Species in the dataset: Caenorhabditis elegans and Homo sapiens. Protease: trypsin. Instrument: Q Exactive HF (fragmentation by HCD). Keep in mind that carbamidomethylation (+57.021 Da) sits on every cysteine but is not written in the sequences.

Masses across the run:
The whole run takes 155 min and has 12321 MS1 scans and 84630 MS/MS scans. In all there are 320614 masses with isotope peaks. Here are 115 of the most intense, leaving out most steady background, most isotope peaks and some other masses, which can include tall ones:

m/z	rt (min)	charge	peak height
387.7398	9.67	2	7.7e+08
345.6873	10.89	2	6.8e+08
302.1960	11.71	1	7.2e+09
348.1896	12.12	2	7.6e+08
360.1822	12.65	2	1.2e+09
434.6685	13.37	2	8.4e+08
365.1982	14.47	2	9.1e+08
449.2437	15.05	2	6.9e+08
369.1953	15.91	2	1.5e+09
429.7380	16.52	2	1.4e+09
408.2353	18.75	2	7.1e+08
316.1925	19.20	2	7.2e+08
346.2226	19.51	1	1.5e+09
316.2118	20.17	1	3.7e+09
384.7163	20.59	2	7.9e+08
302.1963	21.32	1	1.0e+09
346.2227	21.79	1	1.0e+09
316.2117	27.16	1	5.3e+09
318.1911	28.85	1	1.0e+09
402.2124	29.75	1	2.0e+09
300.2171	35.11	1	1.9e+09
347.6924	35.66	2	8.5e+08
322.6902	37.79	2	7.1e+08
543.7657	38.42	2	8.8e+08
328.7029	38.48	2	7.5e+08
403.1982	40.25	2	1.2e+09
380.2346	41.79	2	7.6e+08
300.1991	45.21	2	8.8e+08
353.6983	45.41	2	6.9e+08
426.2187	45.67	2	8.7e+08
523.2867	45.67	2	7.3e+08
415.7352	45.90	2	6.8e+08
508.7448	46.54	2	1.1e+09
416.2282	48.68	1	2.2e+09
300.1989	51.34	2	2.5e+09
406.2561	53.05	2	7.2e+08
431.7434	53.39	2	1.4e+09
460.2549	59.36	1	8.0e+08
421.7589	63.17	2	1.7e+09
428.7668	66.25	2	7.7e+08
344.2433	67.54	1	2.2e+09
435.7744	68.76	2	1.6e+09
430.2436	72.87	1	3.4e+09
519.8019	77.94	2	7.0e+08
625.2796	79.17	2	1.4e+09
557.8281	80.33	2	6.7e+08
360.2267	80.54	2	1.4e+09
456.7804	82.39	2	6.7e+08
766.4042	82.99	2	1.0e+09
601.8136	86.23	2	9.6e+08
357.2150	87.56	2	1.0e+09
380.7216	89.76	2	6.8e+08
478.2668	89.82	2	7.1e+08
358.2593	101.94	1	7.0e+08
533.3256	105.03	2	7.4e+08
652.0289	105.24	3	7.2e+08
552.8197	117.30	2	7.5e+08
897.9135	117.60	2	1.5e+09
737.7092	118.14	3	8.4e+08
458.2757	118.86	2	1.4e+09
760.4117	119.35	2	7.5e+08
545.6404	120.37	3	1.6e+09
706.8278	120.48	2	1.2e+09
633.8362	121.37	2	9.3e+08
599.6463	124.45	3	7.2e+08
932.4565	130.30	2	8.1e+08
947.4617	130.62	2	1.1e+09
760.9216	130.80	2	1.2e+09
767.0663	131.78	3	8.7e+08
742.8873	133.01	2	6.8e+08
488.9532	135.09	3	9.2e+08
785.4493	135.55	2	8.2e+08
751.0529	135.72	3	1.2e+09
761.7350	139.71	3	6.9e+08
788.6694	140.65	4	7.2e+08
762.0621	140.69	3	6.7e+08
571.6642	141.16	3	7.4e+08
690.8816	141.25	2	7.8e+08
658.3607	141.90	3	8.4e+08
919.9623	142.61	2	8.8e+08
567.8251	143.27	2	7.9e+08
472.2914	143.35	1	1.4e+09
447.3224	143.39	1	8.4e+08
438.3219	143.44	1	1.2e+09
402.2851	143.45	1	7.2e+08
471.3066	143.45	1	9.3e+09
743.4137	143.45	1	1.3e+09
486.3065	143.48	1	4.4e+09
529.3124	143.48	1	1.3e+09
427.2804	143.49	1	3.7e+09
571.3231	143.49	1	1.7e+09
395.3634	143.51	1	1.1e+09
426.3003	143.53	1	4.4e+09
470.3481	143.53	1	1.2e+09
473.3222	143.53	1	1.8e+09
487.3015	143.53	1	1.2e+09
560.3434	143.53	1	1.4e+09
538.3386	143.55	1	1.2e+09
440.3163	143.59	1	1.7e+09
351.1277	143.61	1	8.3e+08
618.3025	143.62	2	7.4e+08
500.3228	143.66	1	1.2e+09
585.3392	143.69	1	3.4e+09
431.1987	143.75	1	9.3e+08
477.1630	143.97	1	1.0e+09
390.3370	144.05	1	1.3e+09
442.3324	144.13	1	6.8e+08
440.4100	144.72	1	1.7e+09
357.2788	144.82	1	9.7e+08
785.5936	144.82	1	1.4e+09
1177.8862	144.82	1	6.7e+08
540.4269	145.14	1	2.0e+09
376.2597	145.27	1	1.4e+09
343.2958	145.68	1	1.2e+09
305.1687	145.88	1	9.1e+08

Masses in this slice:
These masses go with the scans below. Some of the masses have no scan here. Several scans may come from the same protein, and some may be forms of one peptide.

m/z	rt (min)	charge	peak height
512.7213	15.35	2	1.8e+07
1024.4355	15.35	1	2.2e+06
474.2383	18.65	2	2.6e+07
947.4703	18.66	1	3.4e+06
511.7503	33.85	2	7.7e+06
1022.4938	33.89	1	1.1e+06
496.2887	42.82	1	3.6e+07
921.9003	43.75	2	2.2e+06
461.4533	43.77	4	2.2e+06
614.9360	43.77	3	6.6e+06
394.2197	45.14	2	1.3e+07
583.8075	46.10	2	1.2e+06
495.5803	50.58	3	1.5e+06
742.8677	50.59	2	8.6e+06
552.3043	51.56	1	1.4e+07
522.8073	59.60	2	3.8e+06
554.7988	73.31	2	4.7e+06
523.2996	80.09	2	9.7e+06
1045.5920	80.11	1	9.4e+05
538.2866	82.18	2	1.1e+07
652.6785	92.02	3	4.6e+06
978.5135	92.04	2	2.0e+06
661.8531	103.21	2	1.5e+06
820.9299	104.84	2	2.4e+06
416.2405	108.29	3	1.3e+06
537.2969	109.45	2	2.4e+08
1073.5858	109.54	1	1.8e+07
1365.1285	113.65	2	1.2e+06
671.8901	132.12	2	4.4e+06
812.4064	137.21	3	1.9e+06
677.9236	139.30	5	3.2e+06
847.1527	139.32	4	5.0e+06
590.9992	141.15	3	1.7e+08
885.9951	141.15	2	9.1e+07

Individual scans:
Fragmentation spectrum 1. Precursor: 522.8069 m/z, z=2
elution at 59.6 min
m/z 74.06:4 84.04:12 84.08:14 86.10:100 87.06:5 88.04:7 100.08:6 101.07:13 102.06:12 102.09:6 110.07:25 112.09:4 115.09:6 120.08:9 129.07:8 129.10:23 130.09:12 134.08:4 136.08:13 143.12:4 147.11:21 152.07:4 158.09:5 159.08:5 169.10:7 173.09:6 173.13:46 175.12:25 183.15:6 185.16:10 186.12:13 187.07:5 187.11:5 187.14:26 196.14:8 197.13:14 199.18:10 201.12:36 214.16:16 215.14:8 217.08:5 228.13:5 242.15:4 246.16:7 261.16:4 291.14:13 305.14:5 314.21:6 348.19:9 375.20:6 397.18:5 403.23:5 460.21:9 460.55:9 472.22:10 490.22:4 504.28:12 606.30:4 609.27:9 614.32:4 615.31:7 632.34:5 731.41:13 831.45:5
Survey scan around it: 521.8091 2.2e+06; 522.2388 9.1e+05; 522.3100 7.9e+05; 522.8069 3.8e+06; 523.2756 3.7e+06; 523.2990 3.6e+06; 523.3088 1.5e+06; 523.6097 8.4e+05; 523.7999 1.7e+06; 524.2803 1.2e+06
Rank 1: SLIVQGVSNK, probability 99%
Protein: Perilipin-1 homolog (plin-1, A8WHP8)
Peak annotations: 84.04 imm Q-NH3 | 84.08 imm K-NH3 | 86.10 imm L/I | 87.06 imm N | 101.07 imm Q | 129.10 y1-H2O+ | 130.09 y1-NH3+ | 147.11 y1+ | 173.13 a2+ | 201.12 b2+ | 261.16 y2+ | 314.21 b3+ | 348.19 y3+ | 504.28 y5+ | 614.32 y6-H2O+ | 615.31 y6-NH3+ | 632.34 y6+ | 731.41 y7+

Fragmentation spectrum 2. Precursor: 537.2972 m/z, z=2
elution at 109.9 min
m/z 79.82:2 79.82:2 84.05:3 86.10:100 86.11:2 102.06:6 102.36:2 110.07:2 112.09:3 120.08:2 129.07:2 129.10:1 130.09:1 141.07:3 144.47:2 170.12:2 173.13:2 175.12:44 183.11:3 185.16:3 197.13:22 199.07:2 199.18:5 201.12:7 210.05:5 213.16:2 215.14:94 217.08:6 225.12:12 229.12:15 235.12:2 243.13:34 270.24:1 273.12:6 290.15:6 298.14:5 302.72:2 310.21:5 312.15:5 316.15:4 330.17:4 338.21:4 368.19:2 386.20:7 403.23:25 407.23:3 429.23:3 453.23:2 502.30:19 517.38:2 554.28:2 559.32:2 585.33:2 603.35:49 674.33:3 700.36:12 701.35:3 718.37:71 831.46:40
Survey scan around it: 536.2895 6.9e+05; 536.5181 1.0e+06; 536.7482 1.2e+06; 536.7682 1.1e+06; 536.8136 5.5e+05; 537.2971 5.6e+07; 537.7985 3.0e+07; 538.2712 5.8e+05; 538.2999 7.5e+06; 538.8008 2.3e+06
Rank 1: ELIDTVLDR, probability 99%
Protein: Tubulin alpha-2 chain (tba-2, P34690)
Peak annotations: 84.05 imm E-H2O | 86.10 imm L/I | 102.06 a1+ | 112.09 imm R-NH3 | 173.13 TV-CO internal | 175.12 y1+ | 183.11 TV-H2O internal | 185.16 VL-CO internal | 199.07 DT-H2O internal | 201.12 TV internal | 213.16 VL internal | 215.14 a2+ | 217.08 DT internal | 225.12 b2-H2O+ | 229.12 ID internal | 243.13 b2+ | 273.12 y2-NH3+ | 290.15 y2+ | 298.14 DTV-H2O internal | 312.15 IDT-H2O internal | 316.15 DTV internal | 330.17 IDT internal | 338.21 b3-H2O+ | 386.20 y3-NH3+ | 403.23 y3+ | 407.23 y7-H2O++ | 429.23 IDTV internal | 453.23 b4-H2O+ | 502.30 y4+ | 554.28 b5-H2O+ | 603.35 y5+ | 700.36 y6-H2O+ | 701.35 y6-NH3+ | 718.37 y6+ | 831.46 y7+

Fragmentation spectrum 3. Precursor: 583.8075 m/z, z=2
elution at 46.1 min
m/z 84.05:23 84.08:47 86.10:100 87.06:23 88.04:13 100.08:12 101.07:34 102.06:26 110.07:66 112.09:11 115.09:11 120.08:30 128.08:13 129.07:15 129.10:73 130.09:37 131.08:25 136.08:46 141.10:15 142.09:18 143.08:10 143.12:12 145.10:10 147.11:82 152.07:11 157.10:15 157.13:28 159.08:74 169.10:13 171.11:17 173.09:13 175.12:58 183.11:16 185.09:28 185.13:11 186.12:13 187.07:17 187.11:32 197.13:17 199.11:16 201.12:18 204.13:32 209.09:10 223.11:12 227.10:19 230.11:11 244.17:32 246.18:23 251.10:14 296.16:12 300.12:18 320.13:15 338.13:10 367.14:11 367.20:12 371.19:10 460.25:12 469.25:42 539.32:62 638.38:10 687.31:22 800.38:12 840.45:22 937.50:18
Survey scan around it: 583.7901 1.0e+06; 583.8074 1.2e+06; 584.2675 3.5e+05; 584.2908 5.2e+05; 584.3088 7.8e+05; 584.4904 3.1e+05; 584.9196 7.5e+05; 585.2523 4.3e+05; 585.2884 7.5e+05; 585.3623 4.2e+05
Rank 1: SAAPSDVPPTPK, probability 99%
Protein: Aggrecan core protein (CELE_T23E7.2, Q8MXJ1)
Peak annotations: 84.08 imm K-NH3 | 88.04 imm D | 129.10 y1-H2O+ | 130.09 y1-NH3+ | 131.08 a2+ | 147.11 y1+ | 159.08 b2+ | 230.11 b3+ | 244.17 y2+ | 296.16 PPT internal | 300.12 PSD internal | 460.25 y9-H2O++ | 469.25 y9++ | 539.32 y5+ | 638.38 y6+ | 840.45 y8+ | 937.50 y9+

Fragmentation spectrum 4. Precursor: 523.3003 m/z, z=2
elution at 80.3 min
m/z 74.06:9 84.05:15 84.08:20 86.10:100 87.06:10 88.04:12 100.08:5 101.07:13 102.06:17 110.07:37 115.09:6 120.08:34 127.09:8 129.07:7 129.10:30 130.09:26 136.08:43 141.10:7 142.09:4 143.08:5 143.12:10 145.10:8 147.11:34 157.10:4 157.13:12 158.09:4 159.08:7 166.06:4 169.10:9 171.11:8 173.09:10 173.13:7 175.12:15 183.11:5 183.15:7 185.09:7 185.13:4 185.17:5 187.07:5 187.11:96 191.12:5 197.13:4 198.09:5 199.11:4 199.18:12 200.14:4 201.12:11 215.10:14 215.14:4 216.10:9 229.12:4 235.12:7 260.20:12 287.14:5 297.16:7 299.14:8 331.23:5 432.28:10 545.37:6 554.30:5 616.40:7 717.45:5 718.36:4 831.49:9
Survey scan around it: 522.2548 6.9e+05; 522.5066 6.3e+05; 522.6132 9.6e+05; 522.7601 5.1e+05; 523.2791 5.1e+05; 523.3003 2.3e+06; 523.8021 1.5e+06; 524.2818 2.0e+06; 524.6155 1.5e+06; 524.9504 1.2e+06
Rank 1: DVNTAITAIK, probability 99%
Protein: a variant or close relative of Tubulin alpha-2 chain (tba-2, P34690)
Peak annotations: 74.06 imm T | 84.08 imm K-NH3 | 86.10 imm L/I | 87.06 imm N | 88.04 a1+ | 129.10 y1-H2O+ | 130.09 y1-NH3+ | 145.10 TA-CO internal | 147.11 y1+ | 157.13 AI-CO internal | 173.09 TA internal | 185.13 AI internal | 187.11 a2+ | 197.13 IT-H2O internal | 198.09 NT-H2O internal | 215.10 b2+ | 215.14 IT internal | 216.10 NT internal | 260.20 y2+ | 287.14 NTA internal | 331.23 y3+ | 432.28 y4+ | 545.37 y5+ | 616.40 y6+ | 717.45 y7+ | 831.49 y8+

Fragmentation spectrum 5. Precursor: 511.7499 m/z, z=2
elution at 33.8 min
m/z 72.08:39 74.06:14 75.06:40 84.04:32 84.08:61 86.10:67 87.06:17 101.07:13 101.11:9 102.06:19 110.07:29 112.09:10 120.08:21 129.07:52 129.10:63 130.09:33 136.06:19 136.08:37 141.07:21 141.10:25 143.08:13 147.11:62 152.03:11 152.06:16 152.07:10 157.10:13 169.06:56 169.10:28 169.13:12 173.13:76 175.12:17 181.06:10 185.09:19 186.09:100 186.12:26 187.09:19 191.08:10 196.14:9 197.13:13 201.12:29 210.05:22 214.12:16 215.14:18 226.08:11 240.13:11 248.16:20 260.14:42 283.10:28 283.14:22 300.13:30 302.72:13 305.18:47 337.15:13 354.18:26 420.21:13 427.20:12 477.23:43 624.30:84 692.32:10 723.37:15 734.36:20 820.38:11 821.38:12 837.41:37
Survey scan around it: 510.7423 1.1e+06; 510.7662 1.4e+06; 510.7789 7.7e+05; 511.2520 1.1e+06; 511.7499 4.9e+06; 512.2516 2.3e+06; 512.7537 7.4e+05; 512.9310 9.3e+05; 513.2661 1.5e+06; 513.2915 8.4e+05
Rank 1: GQNVFGDGTK, probability 99%
Protein: Perilipin-1 homolog (plin-1, A8WHP8)
Peak annotations: 72.08 imm V | 74.06 imm T | 84.04 imm Q-NH3 | 84.08 imm K-NH3 | 87.06 imm N | 101.07 imm Q | 101.11 imm K | 120.08 imm F | 129.10 y1-H2O+ | 130.09 y1-NH3+ | 147.11 y1+ | 169.06 b2-NH3+ | 186.09 b2+ | 248.16 y2+ | 283.10 b3-NH3+ | 300.13 b3+ | 305.18 y3+ | 420.21 y4+ | 477.23 y5+ | 624.30 y6+ | 723.37 y7+ | 820.38 y8-NH3+ | 837.41 y8+

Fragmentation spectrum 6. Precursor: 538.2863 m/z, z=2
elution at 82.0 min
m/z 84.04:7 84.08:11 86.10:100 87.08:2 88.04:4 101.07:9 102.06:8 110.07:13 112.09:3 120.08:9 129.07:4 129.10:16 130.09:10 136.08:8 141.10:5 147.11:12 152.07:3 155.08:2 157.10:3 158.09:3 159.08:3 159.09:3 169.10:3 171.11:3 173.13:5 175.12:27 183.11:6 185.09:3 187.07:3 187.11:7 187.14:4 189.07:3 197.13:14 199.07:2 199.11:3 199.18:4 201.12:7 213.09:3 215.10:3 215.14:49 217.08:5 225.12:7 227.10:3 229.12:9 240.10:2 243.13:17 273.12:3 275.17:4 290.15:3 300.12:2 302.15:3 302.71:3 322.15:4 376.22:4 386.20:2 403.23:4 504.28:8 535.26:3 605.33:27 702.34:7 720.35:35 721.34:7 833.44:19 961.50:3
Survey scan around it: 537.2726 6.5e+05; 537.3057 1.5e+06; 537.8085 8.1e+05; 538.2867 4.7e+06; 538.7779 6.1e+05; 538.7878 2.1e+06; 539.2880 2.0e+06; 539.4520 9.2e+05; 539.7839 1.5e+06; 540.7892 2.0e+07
Rank 1: ELIDTTLDR, probability 60%; EIIDTTLDR, probability 35%
Protein: a variant or close relative of Tubulin alpha-2 chain (tba-2, P34690)
Peak annotations for the leading candidate: 84.04 imm E-H2O | 86.10 imm L/I | 88.04 imm D | 102.06 a1+ | 112.09 imm R-NH3 | 158.09 y1-NH3+ | 175.12 y1+ | 199.07 DT-H2O internal | 201.12 ID-CO internal | 215.14 a2+ | 217.08 DT internal | 225.12 b2-H2O+ | 229.12 ID internal | 243.13 b2+ | 273.12 y2-NH3+ | 290.15 y2+ | 386.20 y3-NH3+ | 403.23 y3+ | 504.28 y4+ | 605.33 y5+ | 702.34 y6-H2O+ | 720.35 y6+ | 833.44 y7+

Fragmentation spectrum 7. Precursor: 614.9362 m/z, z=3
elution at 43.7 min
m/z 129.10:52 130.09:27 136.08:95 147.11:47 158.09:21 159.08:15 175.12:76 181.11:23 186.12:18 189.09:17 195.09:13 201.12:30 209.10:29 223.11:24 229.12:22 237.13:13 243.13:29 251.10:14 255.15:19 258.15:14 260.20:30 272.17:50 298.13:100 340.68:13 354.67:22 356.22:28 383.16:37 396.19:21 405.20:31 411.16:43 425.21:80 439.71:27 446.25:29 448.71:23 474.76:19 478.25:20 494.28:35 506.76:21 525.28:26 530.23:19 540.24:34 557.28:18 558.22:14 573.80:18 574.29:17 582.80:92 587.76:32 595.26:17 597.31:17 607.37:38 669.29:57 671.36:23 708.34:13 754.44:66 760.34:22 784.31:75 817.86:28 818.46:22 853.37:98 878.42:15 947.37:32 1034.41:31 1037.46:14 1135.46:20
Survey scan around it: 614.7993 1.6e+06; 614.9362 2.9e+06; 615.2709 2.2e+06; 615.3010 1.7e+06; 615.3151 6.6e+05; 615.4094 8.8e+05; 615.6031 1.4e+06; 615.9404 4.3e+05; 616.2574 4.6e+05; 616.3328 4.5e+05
Rank 1: HADRDITSYDEDSYR, probability 99%
Protein: Aggrecan core protein (CELE_T23E7.2, Q8MXJ1)
Peak annotations: 136.08 imm Y | 158.09 y1-NH3+ | 175.12 y1+ | 181.11 a2+ | 189.09 TS internal | 201.12 DI-CO internal | 209.10 b2+ | 223.11 SY-CO internal | 229.12 DI internal | 251.10 SY internal | 298.13 b5++ | 354.67 b6++ | 396.19 b7-H2O++ | 405.20 b7++ | 425.21 y3+ | 439.71 b8-H2O++ | 448.71 b8++ | 540.24 y4+ | 587.76 b10++ | 595.26 b5+ | 669.29 y5+ | 708.34 b6+ | 760.34 y12++ | 784.31 y6+ | 817.86 y13++ | 853.37 y14++ | 878.42 b8-H2O+ | 947.37 y7+ | 1034.41 y8+ | 1135.46 y9+

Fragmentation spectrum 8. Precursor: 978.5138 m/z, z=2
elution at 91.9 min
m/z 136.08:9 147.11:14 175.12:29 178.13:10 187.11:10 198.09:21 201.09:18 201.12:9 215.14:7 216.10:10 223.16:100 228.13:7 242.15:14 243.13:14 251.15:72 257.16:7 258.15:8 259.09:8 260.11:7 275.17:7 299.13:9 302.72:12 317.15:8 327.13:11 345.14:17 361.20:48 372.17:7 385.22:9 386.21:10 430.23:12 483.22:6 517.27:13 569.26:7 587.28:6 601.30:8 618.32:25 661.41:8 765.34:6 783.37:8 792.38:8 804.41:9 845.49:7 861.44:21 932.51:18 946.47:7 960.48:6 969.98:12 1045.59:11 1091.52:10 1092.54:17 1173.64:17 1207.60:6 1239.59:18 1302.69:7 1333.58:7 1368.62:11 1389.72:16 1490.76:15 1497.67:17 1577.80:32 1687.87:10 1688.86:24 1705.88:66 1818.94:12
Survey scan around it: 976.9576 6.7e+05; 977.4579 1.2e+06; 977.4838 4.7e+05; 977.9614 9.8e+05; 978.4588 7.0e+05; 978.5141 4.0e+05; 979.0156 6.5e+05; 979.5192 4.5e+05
Rank 1: HIQSTSEQLSTQLQSLR, probability 99%
Protein: Perilipin-1 homolog (plin-1, A8WHP8)
Peak annotations: 175.12 y1+ | 201.12 LS internal | 223.16 a2+ | 242.15 IQ internal | 251.15 b2+ | 299.13 QST-H2O internal | 317.15 QST internal | 361.20 b3-H2O+ | 430.23 IQST internal | 765.34 b7-H2O+ | 783.37 b7+ | 845.49 y7+ | 932.51 y8+ | 969.98 parent-NH3++ | 1045.59 y9+ | 1173.64 y10+ | 1302.69 y11+ | 1389.72 y12+ | 1490.76 y13+ | 1577.80 y14+ | 1687.87 y15-H2O+ | 1688.86 y15-NH3+ | 1705.88 y15+ | 1818.94 y16+
Looks chimeric with: GSAELEEFTEGSVTNQQK (2+, m/z 977.46): 147.11 y1+ | 216.10 b3+ | 275.17 y2+ | 345.14 b4+ | 517.27 y4+ | 804.41 y7+ | 861.44 y8+ | 1091.52 y10+

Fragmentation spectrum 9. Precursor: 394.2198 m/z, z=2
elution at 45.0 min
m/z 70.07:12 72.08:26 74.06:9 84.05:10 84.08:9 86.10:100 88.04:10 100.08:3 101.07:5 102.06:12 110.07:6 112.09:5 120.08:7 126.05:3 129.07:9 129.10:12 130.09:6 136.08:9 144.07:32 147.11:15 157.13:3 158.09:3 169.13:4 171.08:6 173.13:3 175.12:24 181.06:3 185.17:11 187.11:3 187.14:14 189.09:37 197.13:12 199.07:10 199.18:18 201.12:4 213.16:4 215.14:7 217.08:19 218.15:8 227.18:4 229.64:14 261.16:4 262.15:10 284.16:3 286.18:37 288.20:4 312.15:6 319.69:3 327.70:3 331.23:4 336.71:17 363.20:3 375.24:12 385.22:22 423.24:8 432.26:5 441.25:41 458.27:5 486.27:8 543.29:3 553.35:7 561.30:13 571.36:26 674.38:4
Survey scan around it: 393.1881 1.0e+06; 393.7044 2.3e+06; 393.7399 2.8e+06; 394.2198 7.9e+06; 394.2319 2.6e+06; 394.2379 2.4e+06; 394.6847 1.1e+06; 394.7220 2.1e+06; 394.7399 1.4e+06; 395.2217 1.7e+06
Rank 1: ESLPVSR, probability 85%
Protein: VASt domain-containing protein (CELE_ZC328.3, H2L0J6)
Peak annotations: 70.07 imm P | 72.08 imm V | 84.05 imm E-H2O | 86.10 imm L/I | 102.06 a1+ | 112.09 imm R-NH3 | 158.09 y1-NH3+ | 169.13 PV-CO internal | 173.13 SL-CO internal | 175.12 y1+ | 187.11 VS internal | 189.09 a2+ | 197.13 PV internal | 199.07 b2-H2O+ | 201.12 SL internal | 217.08 b2+ | 229.64 y4++ | 262.15 y2+ | 284.16 PVS internal | 286.18 y5++ | 312.15 b3-H2O+ | 385.22 parent-H2O++ | 441.25 y4-NH3+ | 458.27 y4+ | 553.35 y5-H2O+ | 571.36 y5+

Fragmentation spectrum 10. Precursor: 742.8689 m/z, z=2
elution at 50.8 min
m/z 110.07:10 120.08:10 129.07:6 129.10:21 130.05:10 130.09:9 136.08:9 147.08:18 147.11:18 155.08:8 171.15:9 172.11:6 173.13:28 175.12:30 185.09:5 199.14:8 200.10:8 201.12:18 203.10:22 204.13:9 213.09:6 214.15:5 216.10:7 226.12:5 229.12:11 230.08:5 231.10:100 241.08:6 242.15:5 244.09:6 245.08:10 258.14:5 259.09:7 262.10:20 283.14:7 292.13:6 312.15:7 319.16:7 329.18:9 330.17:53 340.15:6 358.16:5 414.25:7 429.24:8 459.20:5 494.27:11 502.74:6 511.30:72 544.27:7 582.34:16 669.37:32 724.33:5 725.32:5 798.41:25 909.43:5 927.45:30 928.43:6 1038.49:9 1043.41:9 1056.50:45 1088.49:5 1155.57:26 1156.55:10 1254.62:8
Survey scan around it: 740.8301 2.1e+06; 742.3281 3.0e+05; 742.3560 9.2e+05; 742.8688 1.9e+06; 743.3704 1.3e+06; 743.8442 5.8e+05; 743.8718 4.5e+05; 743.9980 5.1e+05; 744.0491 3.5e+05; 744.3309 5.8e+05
Rank 1: TEVVEEESAPPAAR, probability 99%
Protein: Aggrecan core protein (CELE_T23E7.2, Q8MXJ1)
Peak annotations: 171.15 VV-CO internal | 175.12 y1+ | 199.14 VV internal | 201.12 EV-CO internal | 203.10 a2+ | 213.09 b2-H2O+ | 229.12 EV internal | 231.10 b2+ | 241.08 EE-H2O internal | 259.09 EE internal | 312.15 b3-H2O+ | 330.17 b3+ | 340.15 VEE-H2O internal | 358.16 VEE internal | 414.25 y4+ | 429.24 b4+ | 494.27 y5-NH3+ | 511.30 y5+ | 582.34 y6+ | 669.37 y7+ | 798.41 y8+ | 927.45 y9+ | 1038.49 y10-H2O+ | 1056.50 y10+ | 1155.57 y11+ | 1254.62 y12+

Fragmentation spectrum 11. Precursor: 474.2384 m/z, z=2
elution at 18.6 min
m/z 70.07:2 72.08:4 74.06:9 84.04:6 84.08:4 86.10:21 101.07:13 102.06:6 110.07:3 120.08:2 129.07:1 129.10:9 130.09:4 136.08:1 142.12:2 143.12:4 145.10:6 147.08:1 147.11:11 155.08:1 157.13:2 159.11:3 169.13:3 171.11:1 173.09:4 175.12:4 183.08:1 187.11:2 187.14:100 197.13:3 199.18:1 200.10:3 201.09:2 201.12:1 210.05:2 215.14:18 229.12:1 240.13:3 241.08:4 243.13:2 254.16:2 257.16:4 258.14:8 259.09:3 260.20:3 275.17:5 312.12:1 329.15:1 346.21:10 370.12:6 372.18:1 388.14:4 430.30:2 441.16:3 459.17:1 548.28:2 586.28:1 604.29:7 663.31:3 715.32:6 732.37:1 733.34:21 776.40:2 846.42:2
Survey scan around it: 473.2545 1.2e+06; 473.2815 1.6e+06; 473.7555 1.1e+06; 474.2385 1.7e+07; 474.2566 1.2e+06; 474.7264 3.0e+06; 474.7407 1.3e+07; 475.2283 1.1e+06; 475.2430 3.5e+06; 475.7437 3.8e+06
Rank 1: TLEEEAQK, probability 99%
Protein: Perilipin-1 homolog (plin-1, A8WHP8)
Peak annotations: 74.06 a1+ | 84.04 imm E-H2O | 84.08 imm K-NH3 | 86.10 imm L/I | 101.07 imm Q | 102.06 imm E | 129.10 y1-H2O+ | 130.09 y1-NH3+ | 147.11 y1+ | 173.09 EA-CO internal | 183.08 EA-H2O internal | 187.14 a2+ | 197.13 b2-H2O+ | 200.10 AQ internal | 201.09 EA internal | 215.14 b2+ | 241.08 EE-H2O internal | 243.13 LE internal | 257.16 y2-H2O+ | 258.14 y2-NH3+ | 259.09 EE internal | 275.17 y2+ | 329.15 EAQ internal | 346.21 y3+ | 370.12 EEE-H2O internal | 388.14 EEE internal | 459.17 EEEA internal | 586.28 y5-H2O+ | 604.29 y5+ | 715.32 y6-H2O+ | 733.34 y6+ | 846.42 y7+

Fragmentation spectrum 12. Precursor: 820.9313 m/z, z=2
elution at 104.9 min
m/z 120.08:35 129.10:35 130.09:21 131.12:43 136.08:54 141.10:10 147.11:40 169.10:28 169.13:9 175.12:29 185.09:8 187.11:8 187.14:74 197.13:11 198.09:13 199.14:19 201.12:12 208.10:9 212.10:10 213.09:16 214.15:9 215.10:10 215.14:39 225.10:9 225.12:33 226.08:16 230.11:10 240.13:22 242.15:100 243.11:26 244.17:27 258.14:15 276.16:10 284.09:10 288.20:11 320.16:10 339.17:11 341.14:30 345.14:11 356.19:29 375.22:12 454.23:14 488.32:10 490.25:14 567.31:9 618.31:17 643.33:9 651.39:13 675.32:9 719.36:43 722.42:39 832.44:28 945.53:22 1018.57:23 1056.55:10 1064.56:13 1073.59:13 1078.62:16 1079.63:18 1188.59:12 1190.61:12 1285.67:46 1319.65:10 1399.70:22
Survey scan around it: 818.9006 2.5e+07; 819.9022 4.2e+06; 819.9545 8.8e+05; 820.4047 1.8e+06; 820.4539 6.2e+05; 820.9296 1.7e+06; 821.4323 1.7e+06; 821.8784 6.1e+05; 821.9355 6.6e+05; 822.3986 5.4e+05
Rank 1: IQNPDQLLTQDVEK, probability 99%
Protein: ABC transporter domain-containing protein (pmp-1, Q18597)
Peak annotations: 129.10 y1-H2O+ | 130.09 y1-NH3+ | 147.11 y1+ | 214.15 a2+ | 225.12 b2-NH3+ | 242.15 b2+ | 258.14 y2-H2O+ | 276.16 y2+ | 339.17 b3-NH3+ | 341.14 PDQ internal | 345.14 TQD internal | 356.19 b3+ | 375.22 y3+ | 454.23 PDQL internal | 490.25 y4+ | 567.31 PDQLL internal | 618.31 y5+ | 643.33 y11++ | 719.36 y6+ | 832.44 y7+ | 945.53 y8+ | 1056.55 y9-NH3+ | 1073.59 y9+ | 1188.59 y10+ | 1285.67 y11+ | 1399.70 y12+

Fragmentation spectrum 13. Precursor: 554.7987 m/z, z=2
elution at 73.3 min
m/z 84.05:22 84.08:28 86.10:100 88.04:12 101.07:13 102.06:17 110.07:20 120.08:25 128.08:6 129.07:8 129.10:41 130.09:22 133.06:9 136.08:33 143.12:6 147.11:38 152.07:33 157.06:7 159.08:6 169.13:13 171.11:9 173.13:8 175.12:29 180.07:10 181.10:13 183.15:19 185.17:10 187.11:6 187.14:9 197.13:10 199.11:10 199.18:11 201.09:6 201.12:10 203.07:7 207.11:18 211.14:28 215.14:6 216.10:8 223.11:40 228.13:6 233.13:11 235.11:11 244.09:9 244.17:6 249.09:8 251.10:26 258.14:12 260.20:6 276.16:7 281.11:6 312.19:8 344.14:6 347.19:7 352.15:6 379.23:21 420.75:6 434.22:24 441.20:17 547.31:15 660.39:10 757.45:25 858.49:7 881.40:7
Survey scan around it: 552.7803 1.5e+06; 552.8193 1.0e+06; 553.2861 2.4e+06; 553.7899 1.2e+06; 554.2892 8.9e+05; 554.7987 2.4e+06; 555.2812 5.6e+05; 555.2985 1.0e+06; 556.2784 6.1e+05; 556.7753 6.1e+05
Rank 1: SYTPLISAEK, probability 99%
Protein: a variant or close relative of Tubulin alpha-2 chain (tba-2, P34690)
Peak annotations: 84.05 imm E-H2O | 84.08 imm K-NH3 | 86.10 imm L/I | 102.06 imm E | 129.10 y1-H2O+ | 130.09 y1-NH3+ | 136.08 imm Y | 147.11 y1+ | 159.08 SA internal | 171.11 TP-CO internal | 173.13 IS-CO internal | 181.10 TP-H2O internal | 183.15 PL-CO internal | 199.11 TP internal | 201.09 AE internal | 201.12 IS internal | 211.14 PL internal | 223.11 a2+ | 251.10 b2+ | 258.14 y2-H2O+ | 276.16 y2+ | 312.19 TPL internal | 347.19 y3+ | 352.15 b3+ | 379.23 y7++ | 420.75 y8-H2O++ | 434.22 y4+ | 547.31 y5+ | 660.39 y6+ | 757.45 y7+ | 858.49 y8+

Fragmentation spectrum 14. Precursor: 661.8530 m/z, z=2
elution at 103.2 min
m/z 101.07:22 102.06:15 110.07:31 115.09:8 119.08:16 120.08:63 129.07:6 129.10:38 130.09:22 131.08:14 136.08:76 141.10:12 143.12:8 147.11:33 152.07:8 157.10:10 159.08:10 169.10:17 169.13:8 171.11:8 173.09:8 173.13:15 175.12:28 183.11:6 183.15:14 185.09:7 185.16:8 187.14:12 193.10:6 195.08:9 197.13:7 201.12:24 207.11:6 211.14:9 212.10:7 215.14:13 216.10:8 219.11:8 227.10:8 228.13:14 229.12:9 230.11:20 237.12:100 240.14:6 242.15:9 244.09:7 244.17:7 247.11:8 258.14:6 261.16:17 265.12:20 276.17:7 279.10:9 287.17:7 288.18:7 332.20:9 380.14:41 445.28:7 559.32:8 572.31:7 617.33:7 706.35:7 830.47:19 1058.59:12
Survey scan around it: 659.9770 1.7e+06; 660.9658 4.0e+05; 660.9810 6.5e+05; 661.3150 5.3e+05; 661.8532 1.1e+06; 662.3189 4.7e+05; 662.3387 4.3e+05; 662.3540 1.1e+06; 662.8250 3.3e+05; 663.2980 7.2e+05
Rank 1: TYDIGTLNLANK, probability 99%
Protein: Transthyretin-like family protein (ttr-29, Q22034)
Peak annotations: 129.10 y1-H2O+ | 130.09 y1-NH3+ | 136.08 imm Y | 147.11 y1+ | 237.12 a2+ | 247.11 b2-H2O+ | 261.16 y2+ | 265.12 b2+ | 332.20 y3+ | 380.14 b3+ | 445.28 y4+ | 559.32 y5+ | 830.47 y8+ | 1058.59 y10+

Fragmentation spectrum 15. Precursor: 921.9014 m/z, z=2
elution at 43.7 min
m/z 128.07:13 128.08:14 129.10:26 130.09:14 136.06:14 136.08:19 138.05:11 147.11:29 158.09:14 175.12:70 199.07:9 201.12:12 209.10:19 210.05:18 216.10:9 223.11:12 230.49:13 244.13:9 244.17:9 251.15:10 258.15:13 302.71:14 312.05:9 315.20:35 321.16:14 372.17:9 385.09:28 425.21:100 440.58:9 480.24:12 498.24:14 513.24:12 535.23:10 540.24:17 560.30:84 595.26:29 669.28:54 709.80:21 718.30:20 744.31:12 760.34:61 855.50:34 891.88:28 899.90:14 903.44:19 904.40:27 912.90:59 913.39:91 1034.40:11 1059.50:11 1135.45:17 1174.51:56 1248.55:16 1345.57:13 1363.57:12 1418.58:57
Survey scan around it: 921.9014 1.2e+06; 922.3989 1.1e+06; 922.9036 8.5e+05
The same neutral mass as scan 7, in a different charge state and at about the same time. Recurring here: that scan's b5+, y1+, y3+, y4+, y5+, y8+, y9+ and y12++.
Rank 1: HADRDITSYDEDSYR, probability 99%
Protein: Aggrecan core protein (CELE_T23E7.2, Q8MXJ1)
Peak annotations: 136.08 imm Y | 158.09 y1-NH3+ | 175.12 y1+ | 209.10 b2+ | 321.16 y2-NH3+ | 425.21 y3+ | 480.24 b4+ | 540.24 y4+ | 595.26 b5+ | 669.28 y5+ | 709.80 b12++ | 744.31 b13-H2O++ | 760.34 y12++ | 912.90 parent-H2O++ | 913.39 parent-NH3++ | 1034.40 y8+ | 1059.50 b9+ | 1135.45 y9+ | 1174.51 b10+ | 1248.55 y10+ | 1345.57 y11-H2O+ | 1363.57 y11+ | 1418.58 b12+

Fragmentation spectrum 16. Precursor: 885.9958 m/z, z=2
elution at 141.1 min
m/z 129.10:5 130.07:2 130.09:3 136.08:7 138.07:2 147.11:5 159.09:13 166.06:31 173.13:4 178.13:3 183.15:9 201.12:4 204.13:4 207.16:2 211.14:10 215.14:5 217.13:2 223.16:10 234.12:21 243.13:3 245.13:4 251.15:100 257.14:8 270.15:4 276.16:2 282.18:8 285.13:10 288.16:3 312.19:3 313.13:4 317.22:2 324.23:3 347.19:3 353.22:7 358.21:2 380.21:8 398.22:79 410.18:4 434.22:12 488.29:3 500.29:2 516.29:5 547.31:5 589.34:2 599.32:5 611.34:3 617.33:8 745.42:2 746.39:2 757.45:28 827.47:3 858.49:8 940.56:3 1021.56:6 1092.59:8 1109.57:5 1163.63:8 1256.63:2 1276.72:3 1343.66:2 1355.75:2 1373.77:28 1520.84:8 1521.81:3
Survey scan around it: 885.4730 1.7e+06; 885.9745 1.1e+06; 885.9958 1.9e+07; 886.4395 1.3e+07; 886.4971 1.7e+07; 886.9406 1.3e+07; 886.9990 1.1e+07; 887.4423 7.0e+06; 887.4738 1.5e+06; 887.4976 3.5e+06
Rank 1: IHFPLAAYTPLISAEK, probability 99%
Protein: Tubulin alpha-2 chain (tba-2, P34690)
Peak annotations: 129.10 y1-H2O+ | 130.09 y1-NH3+ | 136.08 imm Y | 147.11 y1+ | 173.13 IS-CO internal | 183.15 PL-CO internal | 201.12 IS internal | 211.14 PL internal | 217.13 FP-CO internal | 223.16 a2+ | 245.13 FP internal | 251.15 b2+ | 257.14 HF-CO internal | 276.16 y2+ | 282.18 PLA internal | 285.13 HF internal | 312.19 TPL internal | 324.23 PLI internal | 347.19 y3+ | 353.22 PLAA internal | 358.21 FPL internal | 380.21 b3-H2O+ | 398.22 b3+ | 434.22 y4+ | 516.29 PLAAY internal | 547.31 y5+ | 617.33 PLAAYT internal | 757.45 y7+ | 858.49 y8+ | 1021.56 y9+ | 1092.59 y10+ | 1163.63 y11+ | 1276.72 y12+ | 1373.77 y13+ | 1520.84 y14+
Looks chimeric with: EIWSFGSGYGGNSLLGK (2+, m/z 886.44): 204.13 y2+ | 243.13 b2+ | 317.22 y3+ | 745.42 y8+ | 1109.57 y12+ | 1256.63 y13+ | 1343.66 y14+

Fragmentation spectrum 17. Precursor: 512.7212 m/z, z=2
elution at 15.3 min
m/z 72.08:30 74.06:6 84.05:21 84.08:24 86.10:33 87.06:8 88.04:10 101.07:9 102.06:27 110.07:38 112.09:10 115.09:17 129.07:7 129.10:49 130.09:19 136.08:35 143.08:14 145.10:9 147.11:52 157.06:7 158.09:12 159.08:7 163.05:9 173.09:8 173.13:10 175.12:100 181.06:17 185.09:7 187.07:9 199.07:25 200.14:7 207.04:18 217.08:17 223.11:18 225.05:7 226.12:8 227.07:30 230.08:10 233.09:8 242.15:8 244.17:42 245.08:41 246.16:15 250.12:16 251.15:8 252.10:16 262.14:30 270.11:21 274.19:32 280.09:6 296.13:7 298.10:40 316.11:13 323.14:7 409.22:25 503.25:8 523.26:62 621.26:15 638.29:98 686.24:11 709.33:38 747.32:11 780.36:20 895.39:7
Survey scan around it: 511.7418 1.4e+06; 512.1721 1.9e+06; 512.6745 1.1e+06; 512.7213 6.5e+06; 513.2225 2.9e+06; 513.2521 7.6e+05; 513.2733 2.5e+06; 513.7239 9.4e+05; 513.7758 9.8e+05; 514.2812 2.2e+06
Rank 1: EDAAN[+0.9840]NYAR, probability 98%
Protein: Tubulin alpha-2 chain (tba-2, P34690) (or a close relative)
Peak annotations: 84.05 imm E-H2O | 87.06 imm N | 88.04 imm D | 102.06 a1+ | 112.09 imm R-NH3 | 115.09 AA-CO internal | 136.08 imm Y | 143.08 AA internal | 158.09 y1-NH3+ | 159.08 DA-CO internal | 175.12 y1+ | 187.07 DA internal | 217.08 a2+ | 227.07 b2-H2O+ | 230.08 N[+0.9840]N internal | 245.08 b2+ | 246.16 y2+ | 298.10 b3-H2O+ | 316.11 b3+ | 409.22 y3+ | 523.26 y4+ | 621.26 y5-NH3+ | 638.29 y5+ | 709.33 y6+ | 780.36 y7+ | 895.39 y8+

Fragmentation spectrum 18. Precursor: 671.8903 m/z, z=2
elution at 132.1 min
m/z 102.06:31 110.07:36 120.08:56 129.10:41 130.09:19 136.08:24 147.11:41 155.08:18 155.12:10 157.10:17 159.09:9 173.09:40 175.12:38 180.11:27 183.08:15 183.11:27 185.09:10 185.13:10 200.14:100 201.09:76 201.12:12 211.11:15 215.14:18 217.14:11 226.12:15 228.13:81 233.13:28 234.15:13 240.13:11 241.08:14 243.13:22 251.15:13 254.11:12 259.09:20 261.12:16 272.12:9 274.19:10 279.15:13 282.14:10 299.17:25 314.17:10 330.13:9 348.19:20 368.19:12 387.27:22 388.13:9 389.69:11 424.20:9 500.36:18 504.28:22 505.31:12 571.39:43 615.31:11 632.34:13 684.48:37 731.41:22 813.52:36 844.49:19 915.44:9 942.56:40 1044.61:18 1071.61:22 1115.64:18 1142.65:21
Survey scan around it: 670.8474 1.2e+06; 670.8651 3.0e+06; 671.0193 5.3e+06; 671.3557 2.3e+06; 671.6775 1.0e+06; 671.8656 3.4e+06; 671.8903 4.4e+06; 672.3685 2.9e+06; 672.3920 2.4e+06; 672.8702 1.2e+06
Against scan 1, this peptide measures about 298.17 Da heavier. Shared peaks include scan 1's y1+, y3+, y5+, y6+ and y7+.
Rank 1: NLASLIVQGVSNK, probability 99%
Protein: Perilipin-1 homolog (plin-1, A8WHP8)
Peak annotations: 129.10 y1-H2O+ | 130.09 y1-NH3+ | 147.11 y1+ | 200.14 a2+ | 211.11 b2-NH3+ | 228.13 b2+ | 282.14 b3-NH3+ | 299.17 b3+ | 348.19 y3+ | 368.19 b4-H2O+ | 504.28 y5+ | 615.31 y6-NH3+ | 632.34 y6+ | 731.41 y7+ | 844.49 y8+ | 1044.61 y10+ | 1115.64 y11+
Looks chimeric with: EAAEEEIALLVR (2+, m/z 671.87): 175.12 y1+ | 201.09 b2+ | 272.12 b3+ | 274.19 y2+ | 387.27 y3+ | 500.36 y4+ | 571.39 y5+ | 684.48 y6+ | 813.52 y7+ | 942.56 y8+ | 1071.61 y9+

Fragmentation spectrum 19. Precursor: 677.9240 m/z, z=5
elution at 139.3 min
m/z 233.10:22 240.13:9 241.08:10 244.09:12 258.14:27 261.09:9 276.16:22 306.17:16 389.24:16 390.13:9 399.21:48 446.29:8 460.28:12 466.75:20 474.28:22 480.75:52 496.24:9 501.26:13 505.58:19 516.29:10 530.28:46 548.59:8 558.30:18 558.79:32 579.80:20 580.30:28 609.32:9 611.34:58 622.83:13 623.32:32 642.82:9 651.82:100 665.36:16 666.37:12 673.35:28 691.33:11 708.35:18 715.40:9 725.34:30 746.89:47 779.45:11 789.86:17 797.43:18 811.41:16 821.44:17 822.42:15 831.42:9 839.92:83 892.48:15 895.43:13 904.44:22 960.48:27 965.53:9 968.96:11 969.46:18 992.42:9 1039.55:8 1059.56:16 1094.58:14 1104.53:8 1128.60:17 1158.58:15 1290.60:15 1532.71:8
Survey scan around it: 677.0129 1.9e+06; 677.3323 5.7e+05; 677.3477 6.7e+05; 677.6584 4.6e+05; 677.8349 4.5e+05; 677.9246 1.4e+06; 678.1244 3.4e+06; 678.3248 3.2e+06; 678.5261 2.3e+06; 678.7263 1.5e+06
Rank 1: RAFVHWYVGEGM[+15.9949]EEGEFTEAREDLAALEK, probability 99%
Protein: Tubulin alpha-2 chain (tba-2, P34690)
Peak annotations: 244.09 GEG internal | 258.14 y2-H2O+ | 276.16 y2+ | 306.17 b5++ | 389.24 y3+ | 399.21 b6++ | 446.29 a4+ | 460.28 y4+ | 474.28 b4+ | 480.75 b7++ | 530.28 b8++ | 558.30 y10++ | 558.79 b9++ | 611.34 b5+ | 622.83 y11++ | 623.32 b10++ | 642.82 b11-H2O++ | 651.82 b11++ | 673.35 y12++ | 725.34 b12++ | 746.89 y13++ | 789.86 b13++ | 797.43 b6+ | 811.41 y14++ | 839.92 y15++ | 895.43 y16-H2O++ | 904.44 y16++ | 960.48 b7+ | 968.96 y17++ | 969.46 y17++ 13C | 1059.56 b8+

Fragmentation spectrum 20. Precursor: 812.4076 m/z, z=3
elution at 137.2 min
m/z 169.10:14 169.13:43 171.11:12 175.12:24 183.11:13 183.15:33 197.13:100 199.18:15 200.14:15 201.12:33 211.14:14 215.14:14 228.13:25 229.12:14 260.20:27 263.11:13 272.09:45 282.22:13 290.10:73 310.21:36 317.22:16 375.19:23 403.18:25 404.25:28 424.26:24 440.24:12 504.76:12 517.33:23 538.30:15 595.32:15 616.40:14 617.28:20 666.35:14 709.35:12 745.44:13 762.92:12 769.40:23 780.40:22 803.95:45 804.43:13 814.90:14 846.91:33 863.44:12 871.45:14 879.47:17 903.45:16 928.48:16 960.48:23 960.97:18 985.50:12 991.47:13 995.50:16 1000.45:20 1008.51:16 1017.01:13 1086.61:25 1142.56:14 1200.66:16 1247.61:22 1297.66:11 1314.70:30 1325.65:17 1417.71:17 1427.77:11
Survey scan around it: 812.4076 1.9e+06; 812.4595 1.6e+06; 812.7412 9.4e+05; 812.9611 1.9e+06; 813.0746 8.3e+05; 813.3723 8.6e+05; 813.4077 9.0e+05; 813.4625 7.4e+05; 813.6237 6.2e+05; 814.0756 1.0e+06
Rank 1: SSDILNIM[+15.9949]QGISEEERDELLK, probability 90%
Protein: Phospholipid/glycerol acyltransferase domain-containing protein (acl-5, Q21812)
Peak annotations: 260.20 y2+ | 272.09 b3-H2O+ | 290.10 b3+ | 375.19 a4+ | 403.18 b4+ | 709.35 y12++ | 846.91 y14++ | 871.45 y15-CH4SO++ | 903.45 y15++ | 928.48 y16-CH4SO++ | 960.48 y16++ | 1008.51 y17-NH3++ | 1017.01 y17++ | 1142.56 y9-H2O+ | 1247.61 y10+ | 1417.71 y12+

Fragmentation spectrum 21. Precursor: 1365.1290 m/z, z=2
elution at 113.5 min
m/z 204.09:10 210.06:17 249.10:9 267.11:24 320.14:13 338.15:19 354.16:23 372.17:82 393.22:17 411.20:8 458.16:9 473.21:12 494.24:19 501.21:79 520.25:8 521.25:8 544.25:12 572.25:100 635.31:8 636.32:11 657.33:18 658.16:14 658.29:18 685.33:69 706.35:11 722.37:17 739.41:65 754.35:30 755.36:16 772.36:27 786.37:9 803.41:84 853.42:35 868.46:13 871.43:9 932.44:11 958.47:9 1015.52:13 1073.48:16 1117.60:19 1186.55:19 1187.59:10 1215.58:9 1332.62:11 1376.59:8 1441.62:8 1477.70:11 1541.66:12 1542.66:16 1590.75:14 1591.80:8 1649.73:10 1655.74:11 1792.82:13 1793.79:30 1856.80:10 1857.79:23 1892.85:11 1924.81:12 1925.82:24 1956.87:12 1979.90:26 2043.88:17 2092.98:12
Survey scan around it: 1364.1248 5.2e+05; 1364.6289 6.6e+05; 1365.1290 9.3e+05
Rank 1: AYHEALSVSDITN[+0.9840]SCFEPANQM[+15.9949]VK selected as M+1, probability 70%; AYHEALSVSDITNSCFEPANQM[+15.9949]VK selected as M+2, probability 20%
Protein: Tubulin alpha-2 chain (tba-2, P34690)
Peak annotations for the leading candidate: 249.10 HE-H2O internal | 267.11 HE internal | 320.14 HEA-H2O internal | 338.15 HEA internal | 354.16 b3-H2O+ | 372.17 b3+ | 393.22 y3+ | 411.20 PANQ internal | 473.21 a4+ | 501.21 b4+ | 544.25 a5+ | 572.25 b5+ | 635.31 y5+ | 685.33 b6+ | 706.35 y6+ | 739.41 y7-CH4SO+ | 754.35 b7-H2O+ | 772.36 b7+ | 786.37 y7-NH3+ | 803.41 y7+ | 853.42 b8-H2O+ | 871.43 b8+ | 932.44 y8+ | 958.47 b9+ | 1015.52 y9-CH4SO+ | 1073.48 b10+ | 1186.55 b11+ | 1332.62 parent-CH4SO++ | 1441.62 y12+ | 1542.66 y13+ | 1649.73 b15+ | 1655.74 y14+ | 1793.79 y16-CH4SO+ | 1857.79 y16+ | 1925.82 b17+ | 1956.87 y17+ | 1979.90 y18-CH4SO+ | 2043.88 y18+ | 2092.98 y19-CH4SO+

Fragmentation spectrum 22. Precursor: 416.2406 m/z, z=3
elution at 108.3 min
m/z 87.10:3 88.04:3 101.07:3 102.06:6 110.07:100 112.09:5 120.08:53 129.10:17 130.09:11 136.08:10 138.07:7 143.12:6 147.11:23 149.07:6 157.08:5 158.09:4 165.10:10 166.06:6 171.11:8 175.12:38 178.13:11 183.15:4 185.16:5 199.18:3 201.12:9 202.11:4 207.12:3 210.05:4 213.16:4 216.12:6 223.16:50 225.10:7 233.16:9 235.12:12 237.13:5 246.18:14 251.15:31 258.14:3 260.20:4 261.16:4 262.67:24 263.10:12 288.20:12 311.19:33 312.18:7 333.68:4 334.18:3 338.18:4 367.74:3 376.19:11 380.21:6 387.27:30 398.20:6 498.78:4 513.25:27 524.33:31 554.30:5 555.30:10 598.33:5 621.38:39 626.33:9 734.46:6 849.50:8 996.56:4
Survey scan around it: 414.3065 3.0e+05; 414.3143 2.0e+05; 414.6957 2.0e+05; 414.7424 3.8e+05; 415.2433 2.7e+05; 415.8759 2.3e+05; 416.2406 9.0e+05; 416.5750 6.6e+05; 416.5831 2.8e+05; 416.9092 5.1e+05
Rank 1: HIFDLPHVLR, probability 99%
Protein: Vacuolar protein sorting-associated protein 51 homolog (vps-51, O01839)
Peak annotations: 88.04 imm D | 110.07 imm H | 112.09 imm R-NH3 | 120.08 imm F | 158.09 y1-NH3+ | 175.12 y1+ | 185.16 VL-CO internal | 207.12 PH-CO internal | 213.16 VL internal | 223.16 a2+ | 233.16 IF-CO internal | 235.12 PH internal | 237.13 HV internal | 251.15 b2+ | 261.16 IF internal | 262.67 y4++ | 263.10 FD internal | 288.20 y2+ | 311.19 y5++ | 334.18 PHV internal | 367.74 y6++ | 376.19 IFD internal | 380.21 b3-H2O+ | 387.27 y3+ | 498.78 y8++ | 513.25 b4+ | 524.33 y4+ | 598.33 a5+ | 621.38 y5+ | 626.33 b5+ | 734.46 y6+ | 849.50 y7+ | 996.56 y8+

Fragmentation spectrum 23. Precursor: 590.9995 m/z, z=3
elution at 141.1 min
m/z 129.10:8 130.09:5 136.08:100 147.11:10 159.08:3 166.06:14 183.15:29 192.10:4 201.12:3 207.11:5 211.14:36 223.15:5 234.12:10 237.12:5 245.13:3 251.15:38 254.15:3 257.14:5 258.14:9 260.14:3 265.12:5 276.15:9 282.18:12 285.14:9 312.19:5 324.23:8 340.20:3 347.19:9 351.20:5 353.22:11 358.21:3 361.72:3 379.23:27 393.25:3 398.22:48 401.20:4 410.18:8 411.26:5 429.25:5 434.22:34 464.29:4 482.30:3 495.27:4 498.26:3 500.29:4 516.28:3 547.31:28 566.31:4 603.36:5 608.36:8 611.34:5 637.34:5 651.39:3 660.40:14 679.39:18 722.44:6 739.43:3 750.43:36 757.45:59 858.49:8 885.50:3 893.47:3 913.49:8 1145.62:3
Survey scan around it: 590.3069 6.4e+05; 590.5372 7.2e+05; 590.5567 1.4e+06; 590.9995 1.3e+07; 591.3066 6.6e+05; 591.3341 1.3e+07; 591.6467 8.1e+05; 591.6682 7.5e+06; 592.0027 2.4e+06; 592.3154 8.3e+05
The same neutral mass as scan 16, at another charge and at about the same time. Shared peaks include that scan's b3+, y1+, y2+, y3+, y4+, y5+, y7+ and y8+.
Rank 1: IHFPLAAYTPLISAEK, probability 99%
Protein: Tubulin alpha-2 chain (tba-2, P34690)
Peak annotations: 129.10 y1-H2O+ | 130.09 y1-NH3+ | 136.08 imm Y | 147.11 y1+ | 159.08 SA internal | 183.15 PL-CO internal | 201.12 IS internal | 211.14 PL internal | 223.15 a2+ | 237.12 YT-CO internal | 245.13 FP internal | 251.15 b2+ | 257.14 HF-CO internal | 258.14 y2-H2O+ | 265.12 YT internal | 276.15 y2+ | 282.18 PLA internal | 285.14 HF internal | 312.19 TPL internal | 324.23 PLI internal | 340.20 b6++ | 347.19 y3+ | 353.22 PLAA internal | 358.21 FPL internal | 379.23 y7++ | 398.22 b3+ | 401.20 ISAE internal | 411.26 PLIS internal | 429.25 FPLA internal | 434.22 y4+ | 482.30 PLISA internal | 495.27 b4+ | 547.31 y5+ | 608.36 b5+ | 611.34 PLISAE internal | 660.40 y6+ | 679.39 b6+ | 739.43 y7-H2O+ | 750.43 b7+ | 757.45 y7+ | 858.49 y8+ | 885.50 a8+ | 913.49 b8+ | 1145.62 y11-H2O+

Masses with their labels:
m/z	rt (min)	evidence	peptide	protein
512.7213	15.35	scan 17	EDAAN[+0.9840]NYAR	tba-2 (or a close relative)
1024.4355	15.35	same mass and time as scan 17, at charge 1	EDAAN[+0.9840]NYAR	tba-2 (or a close relative)
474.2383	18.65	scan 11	TLEEEAQK	plin-1
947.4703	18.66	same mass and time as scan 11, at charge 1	TLEEEAQK	plin-1
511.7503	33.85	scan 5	GQNVFGDGTK	plin-1
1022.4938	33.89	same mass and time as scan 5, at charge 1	GQNVFGDGTK	plin-1
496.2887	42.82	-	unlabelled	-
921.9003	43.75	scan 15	HADRDITSYDEDSYR	Aggrecan core protein (Q8MXJ1)
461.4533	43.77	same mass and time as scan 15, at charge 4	HADRDITSYDEDSYR	Aggrecan core protein (Q8MXJ1)
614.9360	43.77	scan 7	HADRDITSYDEDSYR	Aggrecan core protein (Q8MXJ1)
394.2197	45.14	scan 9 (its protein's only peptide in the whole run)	ESLPVSR	VASt domain-containing protein (H2L0J6) (rests on one peptide)
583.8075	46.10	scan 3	SAAPSDVPPTPK	Aggrecan core protein (Q8MXJ1)
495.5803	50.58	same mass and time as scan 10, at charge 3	TEVVEEESAPPAAR	Aggrecan core protein (Q8MXJ1)
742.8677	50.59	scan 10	TEVVEEESAPPAAR	Aggrecan core protein (Q8MXJ1)
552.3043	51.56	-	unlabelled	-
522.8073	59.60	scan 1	SLIVQGVSNK	plin-1
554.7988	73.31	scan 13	SYTPLISAEK	a variant or close relative of tba-2
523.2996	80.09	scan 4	DVNTAITAIK	a variant or close relative of tba-2
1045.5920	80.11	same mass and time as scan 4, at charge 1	DVNTAITAIK	a variant or close relative of tba-2
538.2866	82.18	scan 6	ELIDTTLDR (I or L uncertain)	a variant or close relative of tba-2
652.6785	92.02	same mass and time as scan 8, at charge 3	HIQSTSEQLSTQLQSLR	plin-1
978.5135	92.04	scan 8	HIQSTSEQLSTQLQSLR	plin-1
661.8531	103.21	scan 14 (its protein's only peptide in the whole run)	TYDIGTLNLANK	ttr-29 (rests on one peptide)
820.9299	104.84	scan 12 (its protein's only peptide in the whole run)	IQNPDQLLTQDVEK	pmp-1 (rests on one peptide)
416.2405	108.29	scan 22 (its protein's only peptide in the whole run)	HIFDLPHVLR	vps-51 (rests on one peptide)
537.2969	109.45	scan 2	ELIDTVLDR	tba-2
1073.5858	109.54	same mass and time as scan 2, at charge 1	ELIDTVLDR	tba-2
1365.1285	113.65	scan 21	AYHEALSVSDITN[+0.9840]SCFEPANQM[+15.9949]VK selected as M+1 (uncertain)	tba-2
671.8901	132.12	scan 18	NLASLIVQGVSNK	plin-1
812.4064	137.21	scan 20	SSDILNIM[+15.9949]QGISEEERDELLK	acl-5
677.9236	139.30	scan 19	RAFVHWYVGEGM[+15.9949]EEGEFTEAREDLAALEK	tba-2
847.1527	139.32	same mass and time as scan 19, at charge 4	RAFVHWYVGEGM[+15.9949]EEGEFTEAREDLAALEK	tba-2
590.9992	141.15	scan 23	IHFPLAAYTPLISAEK	tba-2
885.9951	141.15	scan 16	IHFPLAAYTPLISAEK	tba-2

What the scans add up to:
- Scans 1, 5, 8, 11 and 18: 5 peptides of Perilipin-1 homolog (plin-1, A8WHP8). These scans cover residues 219-231, 288-295, 307-323 and 326-335 of its 418 residues.
- Scans 2, 4, 6, 13, 16, 17, 19, 21 and 23: 8 peptides of Tubulin alpha-2 chain (tba-2, P34690) or of its close relatives.
- Scans 3, 7, 10 and 15: 3 peptides of Aggrecan core protein (CELE_T23E7.2, Q8MXJ1). These scans cover residues 375-386, 564-577 and 603-617 of its 908 residues.